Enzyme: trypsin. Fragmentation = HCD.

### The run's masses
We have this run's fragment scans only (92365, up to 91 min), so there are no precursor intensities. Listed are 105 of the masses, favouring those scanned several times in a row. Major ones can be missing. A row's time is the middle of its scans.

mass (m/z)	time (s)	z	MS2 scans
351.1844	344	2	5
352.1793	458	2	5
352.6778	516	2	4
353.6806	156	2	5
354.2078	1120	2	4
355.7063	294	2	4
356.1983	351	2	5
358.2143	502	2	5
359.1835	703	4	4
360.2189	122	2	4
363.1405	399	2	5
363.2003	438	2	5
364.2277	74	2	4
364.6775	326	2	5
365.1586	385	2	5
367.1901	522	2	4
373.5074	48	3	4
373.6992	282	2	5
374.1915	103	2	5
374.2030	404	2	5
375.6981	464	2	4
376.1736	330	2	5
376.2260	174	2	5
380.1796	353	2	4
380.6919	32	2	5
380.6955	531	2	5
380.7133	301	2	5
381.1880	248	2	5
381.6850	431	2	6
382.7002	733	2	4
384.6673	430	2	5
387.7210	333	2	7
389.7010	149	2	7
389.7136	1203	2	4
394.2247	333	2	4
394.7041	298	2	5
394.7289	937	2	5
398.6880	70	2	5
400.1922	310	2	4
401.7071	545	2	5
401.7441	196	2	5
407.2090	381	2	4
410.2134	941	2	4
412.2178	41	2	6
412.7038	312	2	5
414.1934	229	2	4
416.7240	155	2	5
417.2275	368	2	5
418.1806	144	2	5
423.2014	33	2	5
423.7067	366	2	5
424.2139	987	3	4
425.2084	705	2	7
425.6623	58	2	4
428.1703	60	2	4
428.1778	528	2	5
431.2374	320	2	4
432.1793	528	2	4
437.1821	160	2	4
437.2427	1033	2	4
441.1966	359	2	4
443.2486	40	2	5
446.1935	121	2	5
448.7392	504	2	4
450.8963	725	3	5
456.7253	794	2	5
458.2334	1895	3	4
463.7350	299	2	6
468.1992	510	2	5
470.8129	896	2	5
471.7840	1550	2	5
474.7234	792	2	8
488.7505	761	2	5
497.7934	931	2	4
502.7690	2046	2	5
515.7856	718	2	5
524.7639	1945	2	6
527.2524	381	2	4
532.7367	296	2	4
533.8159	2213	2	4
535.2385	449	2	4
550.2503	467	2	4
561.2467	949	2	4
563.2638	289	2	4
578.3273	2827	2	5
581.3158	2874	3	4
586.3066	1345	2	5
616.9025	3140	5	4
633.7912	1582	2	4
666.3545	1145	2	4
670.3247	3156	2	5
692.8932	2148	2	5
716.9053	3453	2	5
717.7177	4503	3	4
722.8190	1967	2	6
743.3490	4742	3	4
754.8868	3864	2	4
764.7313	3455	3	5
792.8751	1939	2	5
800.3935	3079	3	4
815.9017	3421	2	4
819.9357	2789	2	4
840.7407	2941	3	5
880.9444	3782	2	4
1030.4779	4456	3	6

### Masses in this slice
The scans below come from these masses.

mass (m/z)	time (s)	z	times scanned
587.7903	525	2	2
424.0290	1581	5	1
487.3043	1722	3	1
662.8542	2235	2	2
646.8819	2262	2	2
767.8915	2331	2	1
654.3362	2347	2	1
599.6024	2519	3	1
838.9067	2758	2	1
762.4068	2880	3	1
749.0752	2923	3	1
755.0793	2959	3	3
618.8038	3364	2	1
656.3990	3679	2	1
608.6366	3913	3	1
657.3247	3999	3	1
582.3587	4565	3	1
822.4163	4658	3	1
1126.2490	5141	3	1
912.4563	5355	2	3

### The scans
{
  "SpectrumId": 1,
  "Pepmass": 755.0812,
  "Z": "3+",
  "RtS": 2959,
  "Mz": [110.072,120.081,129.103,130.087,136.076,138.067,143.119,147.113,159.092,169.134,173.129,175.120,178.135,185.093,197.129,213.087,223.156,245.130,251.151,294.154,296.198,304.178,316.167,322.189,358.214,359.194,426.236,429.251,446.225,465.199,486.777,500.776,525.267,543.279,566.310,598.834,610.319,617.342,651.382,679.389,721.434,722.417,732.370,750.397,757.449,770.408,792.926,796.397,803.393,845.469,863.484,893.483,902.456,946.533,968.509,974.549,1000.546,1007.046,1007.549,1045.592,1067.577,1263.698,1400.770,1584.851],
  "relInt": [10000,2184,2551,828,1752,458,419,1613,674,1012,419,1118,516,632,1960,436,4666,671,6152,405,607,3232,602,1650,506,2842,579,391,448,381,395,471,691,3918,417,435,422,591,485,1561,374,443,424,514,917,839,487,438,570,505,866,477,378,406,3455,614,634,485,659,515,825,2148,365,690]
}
Match: HLAPFLPSHPVVPTGGIPSPDK - 99%
Explained peaks:
m/z 110.072: imm H
m/z 251.151: b2
m/z 223.156: a2
m/z 543.279: y5
m/z 968.509: y10
m/z 304.178: b3-H2O
m/z 359.194: y3
m/z 129.103: y1-H2O
m/z 120.081: imm F
m/z 1263.698: y13
m/z 197.129: internal PV
m/z 322.189: b3
m/z 147.113: y1
m/z 679.389: b6
m/z 169.134: internal PV-CO
m/z 863.484: b8
m/z 770.408: y8
m/z 130.087: y1-NH3
m/z 1067.577: y11
m/z 525.267: y5-H2O
m/z 1584.851: y16
m/z 245.130: internal PF
m/z 1007.549: y20++ 13C
m/z 1000.546: b9
m/z 185.093: internal PS
m/z 296.198: internal PVV
m/z 316.167: internal APF
m/z 617.342: internal PSHPVV
m/z 426.236: internal PTGGI
m/z 358.214: internal PFL
m/z 845.469: b8-H2O
m/z 792.926: y16++
m/z 1007.046: y20++
m/z 500.776: b9++
m/z 446.225: y4
m/z 213.087: internal PD
m/z 598.834: b11++
m/z 566.310: b5
m/z 429.251: internal LAPF
m/z 1400.770: y14

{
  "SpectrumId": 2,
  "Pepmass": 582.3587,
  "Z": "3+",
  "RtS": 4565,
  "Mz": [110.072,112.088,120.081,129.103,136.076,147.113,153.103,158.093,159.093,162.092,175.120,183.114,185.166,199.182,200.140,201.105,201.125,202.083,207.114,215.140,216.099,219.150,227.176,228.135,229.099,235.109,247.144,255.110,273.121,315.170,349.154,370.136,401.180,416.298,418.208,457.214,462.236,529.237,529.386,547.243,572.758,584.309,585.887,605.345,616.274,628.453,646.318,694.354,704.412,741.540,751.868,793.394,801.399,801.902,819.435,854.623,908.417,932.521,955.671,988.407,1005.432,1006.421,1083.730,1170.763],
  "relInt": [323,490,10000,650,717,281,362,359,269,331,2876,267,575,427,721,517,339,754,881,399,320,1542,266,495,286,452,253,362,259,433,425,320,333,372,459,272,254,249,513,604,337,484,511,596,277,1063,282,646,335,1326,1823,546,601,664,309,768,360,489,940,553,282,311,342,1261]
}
Match: FSNLISQTLLVLLKR - 99%
Explained peaks:
m/z 120.081: imm F
m/z 175.120: y1
m/z 741.540: y6
m/z 1170.763: y10
m/z 628.453: y5
m/z 955.671: y8
m/z 207.114: a2
m/z 854.623: y7
m/z 202.083: internal SN
m/z 200.140: y3-NH3++
m/z 529.386: y4
m/z 585.887: y10++
m/z 228.135: internal NL
m/z 112.088: imm R-NH3
m/z 235.109: b2
m/z 315.170: internal SNL
m/z 199.182: internal LI-CO
m/z 349.154: b3
m/z 215.140: internal TL
m/z 416.298: y3
m/z 158.093: y1-NH3
m/z 1083.730: y9
m/z 201.125: internal IS
m/z 216.099: internal SQ
m/z 183.114: internal IS-H2O
m/z 227.176: internal LI
m/z 462.236: b4

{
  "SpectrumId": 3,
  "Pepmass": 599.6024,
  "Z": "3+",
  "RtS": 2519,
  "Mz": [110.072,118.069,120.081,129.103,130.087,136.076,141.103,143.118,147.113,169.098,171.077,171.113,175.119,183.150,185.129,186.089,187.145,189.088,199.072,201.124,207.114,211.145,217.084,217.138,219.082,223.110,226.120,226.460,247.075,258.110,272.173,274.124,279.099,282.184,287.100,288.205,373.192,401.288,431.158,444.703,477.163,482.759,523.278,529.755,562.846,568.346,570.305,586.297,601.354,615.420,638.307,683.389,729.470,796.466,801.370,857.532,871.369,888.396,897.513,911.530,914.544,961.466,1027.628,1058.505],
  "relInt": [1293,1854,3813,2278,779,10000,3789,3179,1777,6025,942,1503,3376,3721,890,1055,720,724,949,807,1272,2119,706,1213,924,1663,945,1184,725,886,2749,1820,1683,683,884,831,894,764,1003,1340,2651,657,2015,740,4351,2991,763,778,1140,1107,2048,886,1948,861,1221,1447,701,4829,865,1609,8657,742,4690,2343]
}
Match: ESYDMLGISYDNHPR - 99%
Explained peaks:
m/z 136.076: imm Y
m/z 888.396: y7
m/z 175.119: y1
m/z 272.173: y2
m/z 477.163: b4-H2O
m/z 1058.505: y9
m/z 638.307: y5
m/z 523.278: y4
m/z 444.703: y7++
m/z 110.072: imm H
m/z 801.370: y6
m/z 199.072: b2-H2O
m/z 586.297: y10++
m/z 529.755: y9++
m/z 189.088: a2
m/z 217.084: b2
m/z 871.369: y7-NH3
Likely interfering peptide: APLGQNTLLLR, charge 2, m/z 598.36; its peaks: b2 169.098, b3 282.184, y2 288.205, y3 401.288, y5 615.420, y8 914.544, y9 1027.628

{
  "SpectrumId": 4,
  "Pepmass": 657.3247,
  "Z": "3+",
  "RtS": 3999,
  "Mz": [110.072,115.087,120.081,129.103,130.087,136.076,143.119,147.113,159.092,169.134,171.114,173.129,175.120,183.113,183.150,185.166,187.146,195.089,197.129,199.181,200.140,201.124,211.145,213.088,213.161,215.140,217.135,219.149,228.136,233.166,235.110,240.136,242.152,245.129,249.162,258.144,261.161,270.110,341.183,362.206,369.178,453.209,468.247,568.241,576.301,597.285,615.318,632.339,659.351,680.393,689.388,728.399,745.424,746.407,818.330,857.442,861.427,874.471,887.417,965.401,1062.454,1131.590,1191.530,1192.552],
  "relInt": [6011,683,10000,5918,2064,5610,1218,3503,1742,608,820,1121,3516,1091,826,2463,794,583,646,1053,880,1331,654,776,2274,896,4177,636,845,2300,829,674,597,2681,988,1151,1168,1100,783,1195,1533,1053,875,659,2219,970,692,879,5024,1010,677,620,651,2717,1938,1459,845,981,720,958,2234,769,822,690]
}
Match: VLVPDGVVEPFSYDYDR - 99%
Explained peaks:
m/z 120.081: imm F
m/z 136.076: imm Y
m/z 175.120: y1
m/z 185.166: a2
m/z 213.161: b2
m/z 1062.454: y8
m/z 818.330: y6
m/z 369.178: internal VPDG
m/z 270.110: internal PDG
m/z 453.209: y3
m/z 680.393: b7
m/z 597.285: internal PDGVVE
m/z 965.401: y7
m/z 468.247: internal PDGVV
m/z 568.241: y4

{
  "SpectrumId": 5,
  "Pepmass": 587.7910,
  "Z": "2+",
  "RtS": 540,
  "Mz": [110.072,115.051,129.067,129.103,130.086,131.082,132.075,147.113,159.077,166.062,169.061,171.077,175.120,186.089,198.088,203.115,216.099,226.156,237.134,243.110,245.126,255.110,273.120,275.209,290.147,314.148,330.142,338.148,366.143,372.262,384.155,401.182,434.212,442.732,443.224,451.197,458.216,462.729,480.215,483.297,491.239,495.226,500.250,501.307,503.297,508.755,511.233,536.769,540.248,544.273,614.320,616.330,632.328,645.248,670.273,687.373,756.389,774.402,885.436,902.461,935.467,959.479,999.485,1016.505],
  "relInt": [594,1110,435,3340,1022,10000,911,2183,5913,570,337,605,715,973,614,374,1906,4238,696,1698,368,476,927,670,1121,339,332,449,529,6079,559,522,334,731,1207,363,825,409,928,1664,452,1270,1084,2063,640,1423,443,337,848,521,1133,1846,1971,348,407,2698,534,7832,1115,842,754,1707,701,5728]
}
Match: SAGGQSADEPKK - 99%
Explained peaks:
m/z 131.082: a2
m/z 774.402: y7
m/z 372.262: y3
m/z 159.077: b2
m/z 1016.505: y10
m/z 226.156: internal PK
m/z 129.103: y1-H2O
m/z 687.373: y6
m/z 147.113: y1
m/z 501.307: y4
m/z 216.099: b3
m/z 616.330: y5
m/z 959.479: y9
m/z 243.110: internal GGQ
m/z 483.297: y4-H2O
m/z 508.755: y10++
m/z 443.224: y8-NH3++
m/z 885.436: y8-NH3
m/z 115.051: internal GG
m/z 130.086: y1-NH3
m/z 186.089: internal GQ
m/z 273.120: b4
m/z 902.461: y8
m/z 442.732: y8-H2O++
m/z 999.485: y10-NH3
m/z 275.209: y2
m/z 198.088: b3-H2O
m/z 384.155: b5-NH3
m/z 756.389: y7-H2O
m/z 401.182: b5
m/z 544.273: y11++
m/z 255.110: b4-H2O
m/z 129.067: internal AG
m/z 245.126: a4
m/z 314.148: internal AGGQ
m/z 330.142: internal GGQS

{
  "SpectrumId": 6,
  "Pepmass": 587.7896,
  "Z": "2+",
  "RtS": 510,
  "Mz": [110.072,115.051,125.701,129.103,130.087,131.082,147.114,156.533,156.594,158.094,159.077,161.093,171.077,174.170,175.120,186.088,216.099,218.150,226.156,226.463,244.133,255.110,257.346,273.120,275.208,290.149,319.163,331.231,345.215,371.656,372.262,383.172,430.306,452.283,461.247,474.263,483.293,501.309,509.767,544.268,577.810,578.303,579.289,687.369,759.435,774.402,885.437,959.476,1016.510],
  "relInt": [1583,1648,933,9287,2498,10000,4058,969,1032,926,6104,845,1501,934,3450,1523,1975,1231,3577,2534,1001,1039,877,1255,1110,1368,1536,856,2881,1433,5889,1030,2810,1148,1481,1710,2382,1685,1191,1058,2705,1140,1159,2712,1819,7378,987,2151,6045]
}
Same precursor as scan 5. Recurring here: that scan's y2, y3, y4, y6, y7, y9, y10 and y11++.
Match: SAGGQSADEPKK - 99%
Explained peaks:
m/z 131.082: a2
m/z 129.103: y1-H2O
m/z 774.402: y7
m/z 159.077: b2
m/z 1016.510: y10
m/z 372.262: y3
m/z 147.114: y1
m/z 226.156: internal PK
m/z 687.369: y6
m/z 130.087: y1-NH3
m/z 483.293: y4-H2O
m/z 959.476: y9
m/z 216.099: b3
m/z 501.309: y4
m/z 115.051: internal GG
m/z 186.088: internal GQ
m/z 273.120: b4
m/z 275.208: y2
m/z 544.268: y11++
m/z 255.110: b4-H2O
m/z 383.172: b5-H2O
m/z 885.437: y8-NH3
m/z 158.094: internal GQ-CO

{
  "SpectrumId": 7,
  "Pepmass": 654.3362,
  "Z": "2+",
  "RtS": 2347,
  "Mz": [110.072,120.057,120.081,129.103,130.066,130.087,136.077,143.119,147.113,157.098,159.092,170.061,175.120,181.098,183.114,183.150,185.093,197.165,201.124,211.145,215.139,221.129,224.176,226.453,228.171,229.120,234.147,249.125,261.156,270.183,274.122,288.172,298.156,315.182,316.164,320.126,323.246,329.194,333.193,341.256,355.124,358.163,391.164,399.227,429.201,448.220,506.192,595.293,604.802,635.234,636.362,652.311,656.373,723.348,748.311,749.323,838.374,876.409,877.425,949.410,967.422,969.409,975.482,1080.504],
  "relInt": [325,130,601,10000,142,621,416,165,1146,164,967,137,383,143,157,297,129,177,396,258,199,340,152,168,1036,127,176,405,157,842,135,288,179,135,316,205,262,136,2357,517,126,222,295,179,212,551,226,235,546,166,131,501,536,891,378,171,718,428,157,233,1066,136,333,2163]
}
Match: VKLEDAGFDWK - 99%
Explained peaks:
m/z 129.103: y1-H2O
m/z 333.193: y2
m/z 1080.504: y9
m/z 147.113: y1
m/z 967.422: y8
m/z 228.171: b2
m/z 159.092: imm W
m/z 723.348: y6
m/z 838.374: y7
m/z 130.087: y1-NH3
m/z 120.081: imm F
m/z 448.220: y3
m/z 604.802: y10++
m/z 341.256: b3
m/z 652.311: y5
m/z 975.482: b9
m/z 316.164: y2-NH3
m/z 391.164: internal DAGF
m/z 323.246: b3-H2O
m/z 211.145: b2-NH3
m/z 595.293: y4
m/z 949.410: y8-H2O
m/z 358.163: internal LED
m/z 429.201: internal LEDA
m/z 320.126: internal GFD
m/z 315.182: y2-H2O

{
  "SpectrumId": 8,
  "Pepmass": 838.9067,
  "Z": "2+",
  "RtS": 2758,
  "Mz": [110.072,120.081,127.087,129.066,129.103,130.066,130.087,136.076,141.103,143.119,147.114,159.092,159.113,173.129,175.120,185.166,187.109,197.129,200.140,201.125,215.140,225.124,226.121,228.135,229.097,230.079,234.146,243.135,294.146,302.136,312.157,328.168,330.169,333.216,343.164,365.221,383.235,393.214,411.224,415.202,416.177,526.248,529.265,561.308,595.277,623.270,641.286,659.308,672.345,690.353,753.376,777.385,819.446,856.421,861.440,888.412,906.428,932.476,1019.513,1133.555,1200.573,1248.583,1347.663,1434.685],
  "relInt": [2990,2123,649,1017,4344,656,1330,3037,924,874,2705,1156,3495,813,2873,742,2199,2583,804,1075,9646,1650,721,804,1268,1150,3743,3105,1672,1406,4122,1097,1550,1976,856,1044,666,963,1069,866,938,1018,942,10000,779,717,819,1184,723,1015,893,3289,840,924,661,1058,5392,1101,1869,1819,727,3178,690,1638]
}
Match: EISVDNIESEPMVSK - 99%
Explained peaks:
m/z 561.308: y5
m/z 215.140: a2
m/z 906.428: y8
m/z 129.103: y1-H2O
m/z 312.157: b3-H2O
m/z 234.146: y2
m/z 159.113: internal SV-CO
m/z 777.385: y7
m/z 1248.583: y11
m/z 243.135: b2
m/z 147.114: y1
m/z 187.109: internal SV
m/z 333.216: y3
m/z 1019.513: y9
m/z 1133.555: y10
m/z 225.124: b2-H2O
m/z 1434.685: y13
m/z 330.169: b3
m/z 302.136: internal SVD
m/z 130.087: y1-NH3
m/z 230.079: internal DN
m/z 201.125: internal IS
m/z 411.224: b4-H2O
m/z 888.412: y8-H2O
m/z 526.248: b5-H2O
m/z 690.353: y6
m/z 416.177: internal SVDN
m/z 753.376: b7-H2O
m/z 415.202: internal PMVS
m/z 343.164: internal DNI
m/z 641.286: b6-NH3
m/z 173.129: internal IS-CO
m/z 200.140: internal NI-CO
m/z 228.135: internal NI
m/z 672.345: y6-H2O
m/z 1347.663: y12

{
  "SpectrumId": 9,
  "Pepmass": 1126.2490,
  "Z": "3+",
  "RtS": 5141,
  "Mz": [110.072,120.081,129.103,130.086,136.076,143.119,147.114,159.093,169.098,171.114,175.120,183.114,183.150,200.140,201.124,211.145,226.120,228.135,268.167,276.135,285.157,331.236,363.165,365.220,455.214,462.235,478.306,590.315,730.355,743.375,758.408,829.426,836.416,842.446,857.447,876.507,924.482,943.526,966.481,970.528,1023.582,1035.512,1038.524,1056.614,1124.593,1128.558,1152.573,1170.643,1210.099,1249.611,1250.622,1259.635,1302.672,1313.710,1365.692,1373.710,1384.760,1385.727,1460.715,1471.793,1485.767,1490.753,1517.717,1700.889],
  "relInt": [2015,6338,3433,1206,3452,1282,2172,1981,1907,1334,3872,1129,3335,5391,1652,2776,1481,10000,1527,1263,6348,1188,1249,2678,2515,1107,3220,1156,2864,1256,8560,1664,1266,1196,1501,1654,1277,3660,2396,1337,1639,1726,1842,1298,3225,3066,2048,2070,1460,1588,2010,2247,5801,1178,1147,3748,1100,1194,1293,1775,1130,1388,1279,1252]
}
Match: NLGLSFQVVDDILDFTQSAEQLGKPAGSDLAK - 99%
Explained peaks:
m/z 228.135: b2
m/z 758.408: y8
m/z 285.157: b3
m/z 120.081: imm F
m/z 200.140: a2
m/z 943.526: y10
m/z 129.103: y1-H2O
m/z 1259.635: y24++
m/z 147.114: y1
m/z 1250.622: y24-H2O++
m/z 169.098: internal PA
m/z 1471.793: y15
m/z 201.124: y2-NH3
m/z 226.120: internal PAG
m/z 1210.099: y23++
m/z 171.114: internal LG
m/z 1056.614: y11
m/z 143.119: internal LG-CO
m/z 924.482: y18++
m/z 276.135: internal FQ
m/z 743.375: b7-NH3
m/z 1700.889: y17
m/z 363.165: internal SFQ
m/z 130.086: y1-NH3
m/z 842.446: b8-NH3
m/z 331.236: y3
m/z 1313.710: y13
m/z 590.315: y6
m/z 462.235: internal SFQV
m/z 1384.760: y14

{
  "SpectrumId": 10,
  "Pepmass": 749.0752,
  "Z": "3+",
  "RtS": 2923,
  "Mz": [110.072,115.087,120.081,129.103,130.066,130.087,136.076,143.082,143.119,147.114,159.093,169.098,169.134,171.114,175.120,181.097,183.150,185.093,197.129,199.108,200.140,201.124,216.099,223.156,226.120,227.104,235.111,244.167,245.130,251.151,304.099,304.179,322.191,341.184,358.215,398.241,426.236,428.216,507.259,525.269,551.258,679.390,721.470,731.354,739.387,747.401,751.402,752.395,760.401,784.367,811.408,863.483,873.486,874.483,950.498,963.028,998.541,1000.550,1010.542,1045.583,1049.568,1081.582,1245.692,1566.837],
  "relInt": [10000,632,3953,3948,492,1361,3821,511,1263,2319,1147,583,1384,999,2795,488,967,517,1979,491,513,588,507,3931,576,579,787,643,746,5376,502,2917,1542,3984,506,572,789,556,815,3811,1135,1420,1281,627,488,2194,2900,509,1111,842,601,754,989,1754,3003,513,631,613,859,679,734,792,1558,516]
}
Against scan 1, this peptide measures about 18.02 Da lighter. Shared peaks include that scan's b2, b3, b6, b8, b9 and y1. Moved by the same mass: scan 1's y3 to 341.184, y4 to 428.216, y5 to 525.269, y8 to 752.395, y10 to 950.498.
Match: HLAPFLPSHPVVPTGGIPSPD[-18.0106]K - 90%
Explained peaks:
m/z 110.072: imm H
m/z 251.151: b2
m/z 341.184: y3
m/z 120.081: imm F
m/z 129.103: y1-H2O
m/z 223.156: a2
m/z 525.269: y5
m/z 950.498: y10
m/z 304.179: b3-H2O
m/z 147.114: y1
m/z 197.129: internal PV
m/z 1245.692: y13
m/z 322.191: b3
m/z 679.390: b6
m/z 169.134: internal PV-CO
m/z 130.087: y1-NH3
m/z 143.119: internal GI-CO
m/z 171.114: internal GI
m/z 507.259: y5-H2O
m/z 426.236: internal PTGGI
m/z 863.483: b8
m/z 245.130: internal PF
m/z 1049.568: y11
m/z 1045.583: y21-H2O++
m/z 1000.550: b9
m/z 169.098: internal AP
m/z 227.104: y2-NH3
m/z 226.120: y2-H2O
m/z 428.216: y4
m/z 185.093: internal PS
m/z 1566.837: y16
m/z 752.395: y8
m/z 216.099: internal TGG
m/z 358.215: internal PFL
m/z 199.108: internal PT
m/z 181.097: internal PT-H2O

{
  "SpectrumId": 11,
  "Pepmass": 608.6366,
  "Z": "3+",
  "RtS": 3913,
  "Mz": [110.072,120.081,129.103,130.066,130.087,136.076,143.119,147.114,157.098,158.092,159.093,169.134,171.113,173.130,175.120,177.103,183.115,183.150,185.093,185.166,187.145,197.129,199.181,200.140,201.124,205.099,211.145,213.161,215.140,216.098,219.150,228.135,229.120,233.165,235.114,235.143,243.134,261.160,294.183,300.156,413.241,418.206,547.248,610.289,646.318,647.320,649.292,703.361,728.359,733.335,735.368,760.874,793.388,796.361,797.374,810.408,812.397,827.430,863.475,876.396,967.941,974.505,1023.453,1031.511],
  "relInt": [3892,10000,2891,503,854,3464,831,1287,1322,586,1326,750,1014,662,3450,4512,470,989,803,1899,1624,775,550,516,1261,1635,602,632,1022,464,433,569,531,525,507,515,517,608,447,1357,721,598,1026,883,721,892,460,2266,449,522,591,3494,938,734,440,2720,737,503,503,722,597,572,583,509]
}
Match: GFVDLLRDDFVEQDR - 99%
Explained peaks:
m/z 120.081: imm F
m/z 177.103: a2
m/z 760.874: y12++
m/z 175.120: y1
m/z 810.408: y13++
m/z 703.361: y11++
m/z 205.099: b2
m/z 201.124: internal DL-CO
m/z 547.248: y4
m/z 793.388: y6
m/z 646.318: y5
m/z 418.206: y3
m/z 158.092: y1-NH3
m/z 229.120: internal DL
m/z 1031.511: b9

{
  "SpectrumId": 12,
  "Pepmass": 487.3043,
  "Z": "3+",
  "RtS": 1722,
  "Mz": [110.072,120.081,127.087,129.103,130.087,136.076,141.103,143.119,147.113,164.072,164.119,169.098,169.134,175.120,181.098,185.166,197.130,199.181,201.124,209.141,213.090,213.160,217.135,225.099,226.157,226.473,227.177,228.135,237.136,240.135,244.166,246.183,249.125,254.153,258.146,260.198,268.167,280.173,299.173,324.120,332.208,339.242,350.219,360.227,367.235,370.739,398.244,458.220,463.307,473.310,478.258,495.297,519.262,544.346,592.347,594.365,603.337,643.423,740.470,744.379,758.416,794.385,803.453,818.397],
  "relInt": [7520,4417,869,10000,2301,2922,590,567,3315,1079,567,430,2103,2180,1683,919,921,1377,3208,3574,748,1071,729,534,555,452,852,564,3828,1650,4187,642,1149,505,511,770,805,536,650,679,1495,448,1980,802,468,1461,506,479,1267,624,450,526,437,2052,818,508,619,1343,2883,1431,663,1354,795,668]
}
Match: HVLLEKPVALNVK - 99%
Explained peaks:
m/z 129.103: y1-H2O
m/z 110.072: imm H
m/z 237.136: b2
m/z 209.141: a2
m/z 147.113: y1
m/z 740.470: y7
m/z 130.087: y1-NH3
m/z 544.346: y5
m/z 350.219: b3
m/z 332.208: b3-H2O
m/z 370.739: y7++
m/z 643.423: y6
m/z 463.307: b4
m/z 592.347: b5
m/z 268.167: internal PVA
m/z 360.227: y3
m/z 299.173: internal ALN
m/z 246.183: y2
m/z 473.310: y4
m/z 495.297: internal PVALN
m/z 594.365: internal PVALNV
m/z 398.244: internal VALN

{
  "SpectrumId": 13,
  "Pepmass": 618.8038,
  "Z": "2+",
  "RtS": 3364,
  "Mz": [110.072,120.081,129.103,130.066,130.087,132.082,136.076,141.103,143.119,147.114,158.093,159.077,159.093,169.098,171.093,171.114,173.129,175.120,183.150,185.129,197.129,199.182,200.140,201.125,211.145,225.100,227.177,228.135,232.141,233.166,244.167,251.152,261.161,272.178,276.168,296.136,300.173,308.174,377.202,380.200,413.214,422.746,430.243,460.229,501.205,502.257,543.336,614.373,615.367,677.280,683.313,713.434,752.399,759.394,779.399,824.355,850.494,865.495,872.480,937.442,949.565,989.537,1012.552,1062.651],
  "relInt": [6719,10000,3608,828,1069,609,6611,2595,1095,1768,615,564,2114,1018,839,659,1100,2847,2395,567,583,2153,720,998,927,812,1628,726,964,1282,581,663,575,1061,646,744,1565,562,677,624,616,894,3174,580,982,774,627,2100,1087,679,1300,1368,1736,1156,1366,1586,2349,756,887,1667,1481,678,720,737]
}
Match: IWIFSGDADGR - 99%
Explained peaks:
m/z 120.081: imm F
m/z 175.120: y1
m/z 159.093: imm W
m/z 937.442: y9
m/z 824.355: y8
m/z 300.173: b2
m/z 272.178: a2
m/z 232.141: y2
m/z 158.093: y1-NH3

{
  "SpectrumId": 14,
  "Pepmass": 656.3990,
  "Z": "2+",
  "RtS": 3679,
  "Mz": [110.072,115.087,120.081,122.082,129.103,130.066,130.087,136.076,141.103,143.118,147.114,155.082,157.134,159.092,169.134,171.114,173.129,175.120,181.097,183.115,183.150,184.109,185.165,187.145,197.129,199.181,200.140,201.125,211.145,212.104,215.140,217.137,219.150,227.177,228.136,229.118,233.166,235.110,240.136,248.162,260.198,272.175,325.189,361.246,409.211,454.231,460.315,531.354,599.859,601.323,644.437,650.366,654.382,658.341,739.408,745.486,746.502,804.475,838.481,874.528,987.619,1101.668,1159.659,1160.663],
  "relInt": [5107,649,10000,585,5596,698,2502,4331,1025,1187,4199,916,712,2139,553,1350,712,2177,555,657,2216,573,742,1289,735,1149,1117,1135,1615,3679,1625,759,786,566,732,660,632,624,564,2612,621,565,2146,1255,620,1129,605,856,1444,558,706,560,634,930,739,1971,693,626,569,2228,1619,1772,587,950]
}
Match: LPNLETLAVITK - 99%
Explained peaks:
m/z 129.103: y1-H2O
m/z 147.114: y1
m/z 248.162: y2
m/z 130.087: y1-NH3
m/z 874.528: y8
m/z 183.150: a2
m/z 325.189: b3
m/z 745.486: y7
m/z 1101.668: y10
m/z 987.619: y9
m/z 211.145: b2
m/z 599.859: y11++
m/z 361.246: y3
m/z 454.231: internal PNLE
m/z 531.354: y5
m/z 644.437: y6
m/z 460.315: y4

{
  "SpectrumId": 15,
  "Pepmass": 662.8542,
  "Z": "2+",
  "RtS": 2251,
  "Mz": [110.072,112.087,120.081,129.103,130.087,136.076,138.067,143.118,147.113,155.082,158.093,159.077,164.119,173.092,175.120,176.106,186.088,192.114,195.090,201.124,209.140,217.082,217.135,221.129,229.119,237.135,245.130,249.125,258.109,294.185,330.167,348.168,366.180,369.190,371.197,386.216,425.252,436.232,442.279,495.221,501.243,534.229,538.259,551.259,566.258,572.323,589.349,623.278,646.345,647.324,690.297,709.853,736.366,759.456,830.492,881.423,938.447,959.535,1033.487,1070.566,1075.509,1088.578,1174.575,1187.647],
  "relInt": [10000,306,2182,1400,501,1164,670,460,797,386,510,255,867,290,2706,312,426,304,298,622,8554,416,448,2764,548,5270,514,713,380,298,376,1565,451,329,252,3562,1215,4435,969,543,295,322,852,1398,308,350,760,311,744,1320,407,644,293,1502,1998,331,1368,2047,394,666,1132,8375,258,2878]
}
Match: HVEEAGIFPGLR - 99%
Explained peaks:
m/z 110.072: imm H
m/z 209.140: a2
m/z 1088.578: y10
m/z 237.135: b2
m/z 1187.647: y11
m/z 175.120: y1
m/z 120.081: imm F
m/z 959.535: y9
m/z 830.492: y8
m/z 348.168: b3-H2O
m/z 759.456: y7
m/z 425.252: y4-NH3
m/z 442.279: y4
m/z 589.349: y5
m/z 1070.566: y10-H2O
m/z 201.124: internal VE-CO
m/z 229.119: internal VE
m/z 495.221: b4
m/z 245.130: internal FP
m/z 158.093: y1-NH3
m/z 366.180: b3
m/z 217.135: internal FP-CO
m/z 155.082: internal PG
m/z 258.109: internal EAG
m/z 572.323: y5-NH3
m/z 623.278: b6
m/z 566.258: b5
m/z 112.087: imm R-NH3
m/z 736.366: b7
m/z 371.197: internal EAGI

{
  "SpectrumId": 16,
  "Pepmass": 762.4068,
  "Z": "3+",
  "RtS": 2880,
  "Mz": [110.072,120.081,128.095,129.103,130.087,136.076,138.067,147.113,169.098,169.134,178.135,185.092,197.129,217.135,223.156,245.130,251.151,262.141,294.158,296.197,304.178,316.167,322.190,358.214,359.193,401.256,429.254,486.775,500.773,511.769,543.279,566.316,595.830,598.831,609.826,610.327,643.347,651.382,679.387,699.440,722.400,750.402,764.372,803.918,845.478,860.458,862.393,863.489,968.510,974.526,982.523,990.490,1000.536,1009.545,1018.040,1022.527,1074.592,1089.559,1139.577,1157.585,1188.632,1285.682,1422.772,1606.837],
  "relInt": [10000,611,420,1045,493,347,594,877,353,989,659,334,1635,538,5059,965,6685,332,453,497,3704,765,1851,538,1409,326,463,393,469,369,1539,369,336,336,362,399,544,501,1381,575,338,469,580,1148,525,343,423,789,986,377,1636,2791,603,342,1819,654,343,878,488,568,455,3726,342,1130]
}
Match: no confident match

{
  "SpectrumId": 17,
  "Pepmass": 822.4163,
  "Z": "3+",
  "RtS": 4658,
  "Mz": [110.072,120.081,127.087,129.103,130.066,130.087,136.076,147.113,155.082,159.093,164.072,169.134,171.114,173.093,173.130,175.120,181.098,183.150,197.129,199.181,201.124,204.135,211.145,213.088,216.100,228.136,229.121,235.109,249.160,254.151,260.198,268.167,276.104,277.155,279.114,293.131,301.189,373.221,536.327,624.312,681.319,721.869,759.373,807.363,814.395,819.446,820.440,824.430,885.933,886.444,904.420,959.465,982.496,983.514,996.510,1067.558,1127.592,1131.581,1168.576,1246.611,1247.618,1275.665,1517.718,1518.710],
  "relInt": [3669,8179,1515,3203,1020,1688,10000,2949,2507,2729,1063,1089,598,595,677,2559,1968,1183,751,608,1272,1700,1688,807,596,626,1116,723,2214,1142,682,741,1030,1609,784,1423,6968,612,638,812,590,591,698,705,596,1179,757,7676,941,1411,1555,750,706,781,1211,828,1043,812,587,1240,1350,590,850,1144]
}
Match: YLATVFPGVPDHWYPADLFTR - 90%
Explained peaks:
m/z 136.076: imm Y
m/z 120.081: imm F
m/z 110.072: imm H
m/z 159.093: imm W
m/z 175.120: y1
m/z 249.160: a2
m/z 277.155: b2
m/z 819.446: y7
m/z 1518.710: y12 13C
m/z 254.151: internal PGV
m/z 885.933: y15++
m/z 1517.718: y12
m/z 959.465: y16++
m/z 982.496: y8
m/z 759.373: y12++
m/z 536.327: y4
m/z 1168.576: y9

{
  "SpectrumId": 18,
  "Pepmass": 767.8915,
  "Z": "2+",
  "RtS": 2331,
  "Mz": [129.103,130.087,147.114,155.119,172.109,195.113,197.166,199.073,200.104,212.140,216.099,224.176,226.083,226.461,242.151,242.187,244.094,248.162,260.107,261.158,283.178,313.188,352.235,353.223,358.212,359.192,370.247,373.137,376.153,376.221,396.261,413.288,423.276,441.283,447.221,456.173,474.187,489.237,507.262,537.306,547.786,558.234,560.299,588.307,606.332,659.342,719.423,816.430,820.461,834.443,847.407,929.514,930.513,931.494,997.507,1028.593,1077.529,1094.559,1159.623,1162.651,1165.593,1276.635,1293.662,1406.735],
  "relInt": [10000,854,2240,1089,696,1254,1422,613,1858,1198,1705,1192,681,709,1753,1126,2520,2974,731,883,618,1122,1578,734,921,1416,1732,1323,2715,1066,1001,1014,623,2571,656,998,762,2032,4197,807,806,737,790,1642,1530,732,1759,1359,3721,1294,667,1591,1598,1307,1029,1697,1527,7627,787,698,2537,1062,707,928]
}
Match: NEETLQPSVYLNK - 99%
Explained peaks:
m/z 129.103: y1-H2O
m/z 820.461: y7
m/z 244.094: b2
m/z 147.114: y1
m/z 216.099: a2
m/z 930.513: y8-H2O
m/z 373.137: b3
m/z 931.494: y8-NH3
m/z 456.173: b4-H2O
m/z 261.158: y2
m/z 130.087: y1-NH3
m/z 537.306: y4
m/z 474.187: b4
m/z 1162.651: y10
m/z 226.083: b2-H2O

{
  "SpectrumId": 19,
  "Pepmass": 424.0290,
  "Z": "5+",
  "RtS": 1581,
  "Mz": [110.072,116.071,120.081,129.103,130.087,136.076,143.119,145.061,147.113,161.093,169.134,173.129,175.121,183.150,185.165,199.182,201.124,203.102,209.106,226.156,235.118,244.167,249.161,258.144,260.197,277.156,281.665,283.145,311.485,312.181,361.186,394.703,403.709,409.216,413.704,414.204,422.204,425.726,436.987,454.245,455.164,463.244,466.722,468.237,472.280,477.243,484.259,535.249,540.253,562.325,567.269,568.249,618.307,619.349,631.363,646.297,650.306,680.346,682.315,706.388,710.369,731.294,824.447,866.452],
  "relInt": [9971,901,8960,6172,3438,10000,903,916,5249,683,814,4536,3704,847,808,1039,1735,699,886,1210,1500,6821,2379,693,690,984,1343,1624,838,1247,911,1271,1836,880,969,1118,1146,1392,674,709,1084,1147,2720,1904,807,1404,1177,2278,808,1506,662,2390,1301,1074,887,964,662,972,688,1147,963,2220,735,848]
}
Match: none found

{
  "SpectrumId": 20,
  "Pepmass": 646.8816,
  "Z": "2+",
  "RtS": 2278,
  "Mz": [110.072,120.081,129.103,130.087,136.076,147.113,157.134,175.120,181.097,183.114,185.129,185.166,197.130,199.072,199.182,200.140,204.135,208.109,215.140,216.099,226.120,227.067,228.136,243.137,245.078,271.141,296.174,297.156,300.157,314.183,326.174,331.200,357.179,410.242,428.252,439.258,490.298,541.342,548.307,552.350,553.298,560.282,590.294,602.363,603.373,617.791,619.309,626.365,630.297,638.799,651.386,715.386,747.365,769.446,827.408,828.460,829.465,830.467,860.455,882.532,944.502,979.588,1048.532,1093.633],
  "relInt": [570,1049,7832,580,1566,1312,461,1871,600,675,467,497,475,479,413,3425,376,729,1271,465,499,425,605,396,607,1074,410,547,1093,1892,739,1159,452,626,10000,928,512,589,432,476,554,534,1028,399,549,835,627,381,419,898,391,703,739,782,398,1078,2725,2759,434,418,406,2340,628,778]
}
Match: AKNPLDLLPPSK - 99%
Explained peaks:
m/z 428.252: y4
m/z 129.103: y1-H2O
m/z 200.140: b2
m/z 979.588: y9
m/z 314.183: b3
m/z 147.113: y1
m/z 331.200: y3
m/z 439.258: internal PLDL
m/z 769.446: y7
m/z 1093.633: y10
m/z 326.174: internal PLD
m/z 183.114: b2-NH3
m/z 410.242: y4-H2O
m/z 541.342: y5
m/z 130.087: y1-NH3
m/z 297.156: b3-NH3
m/z 490.298: y9++
m/z 882.532: y8
m/z 296.174: b3-H2O
m/z 602.363: y11-H2O++

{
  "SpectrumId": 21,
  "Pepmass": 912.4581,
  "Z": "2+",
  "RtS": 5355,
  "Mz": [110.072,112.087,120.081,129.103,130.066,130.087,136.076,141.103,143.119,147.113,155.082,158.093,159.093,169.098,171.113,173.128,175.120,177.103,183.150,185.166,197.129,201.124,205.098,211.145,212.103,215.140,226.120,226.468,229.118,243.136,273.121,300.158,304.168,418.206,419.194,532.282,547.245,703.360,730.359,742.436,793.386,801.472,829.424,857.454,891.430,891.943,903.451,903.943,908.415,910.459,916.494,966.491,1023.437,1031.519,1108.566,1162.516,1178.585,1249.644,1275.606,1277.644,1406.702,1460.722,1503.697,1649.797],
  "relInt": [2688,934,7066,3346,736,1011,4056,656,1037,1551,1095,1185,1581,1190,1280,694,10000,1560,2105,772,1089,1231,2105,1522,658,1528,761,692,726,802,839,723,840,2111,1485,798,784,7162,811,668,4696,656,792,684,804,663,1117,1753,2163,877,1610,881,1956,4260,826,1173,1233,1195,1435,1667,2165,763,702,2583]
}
Same neutral mass as scan 11, in a different charge state, but 24 min later. Recurring here: that scan's b2, b9, y1, y3, y4, y6 and y11++.
Match: GFVDLLRDDFVEQDR - 90%
Explained peaks:
m/z 175.120: y1
m/z 703.360: y11++
m/z 120.081: imm F
m/z 793.386: y6
m/z 1031.519: b9
m/z 1649.797: b14
m/z 1406.702: b12
m/z 908.415: y7
m/z 418.206: y3
m/z 205.098: b2
m/z 1023.437: y8
m/z 903.943: precursor-NH3++
m/z 916.494: b8
m/z 177.103: a2
m/z 419.194: b4
m/z 1275.606: y10-NH3
m/z 1178.585: b10
m/z 201.124: internal DL-CO
m/z 158.093: y1-NH3
m/z 1162.516: y9-NH3
m/z 903.451: precursor-H2O++
m/z 112.087: imm R-NH3
m/z 304.168: b3
m/z 273.121: y2-NH3
m/z 532.282: b5
m/z 547.245: y4
m/z 229.118: internal DL
m/z 801.472: b7

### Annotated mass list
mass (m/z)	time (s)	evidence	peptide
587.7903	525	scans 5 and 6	SAGGQSADEPKK
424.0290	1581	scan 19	unlabelled
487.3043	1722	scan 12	HVLLEKPVALNVK
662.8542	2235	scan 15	HVEEAGIFPGLR
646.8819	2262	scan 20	AKNPLDLLPPSK
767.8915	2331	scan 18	NEETLQPSVYLNK
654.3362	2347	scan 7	VKLEDAGFDWK
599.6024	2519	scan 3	ESYDMLGISYDNHPR
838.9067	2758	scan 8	EISVDNIESEPMVSK
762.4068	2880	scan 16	unlabelled
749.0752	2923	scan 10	HLAPFLPSHPVVPTGGIPSPD[-18.0106]K
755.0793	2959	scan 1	HLAPFLPSHPVVPTGGIPSPDK
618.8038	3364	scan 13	IWIFSGDADGR
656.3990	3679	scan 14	LPNLETLAVITK
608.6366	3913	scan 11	GFVDLLRDDFVEQDR
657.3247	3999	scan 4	VLVPDGVVEPFSYDYDR
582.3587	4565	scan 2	FSNLISQTLLVLLKR
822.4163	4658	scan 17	YLATVFPGVPDHWYPADLFTR
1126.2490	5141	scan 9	NLGLSFQVVDDILDFTQSAEQLGKPAGSDLAK
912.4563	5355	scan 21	GFVDLLRDDFVEQDR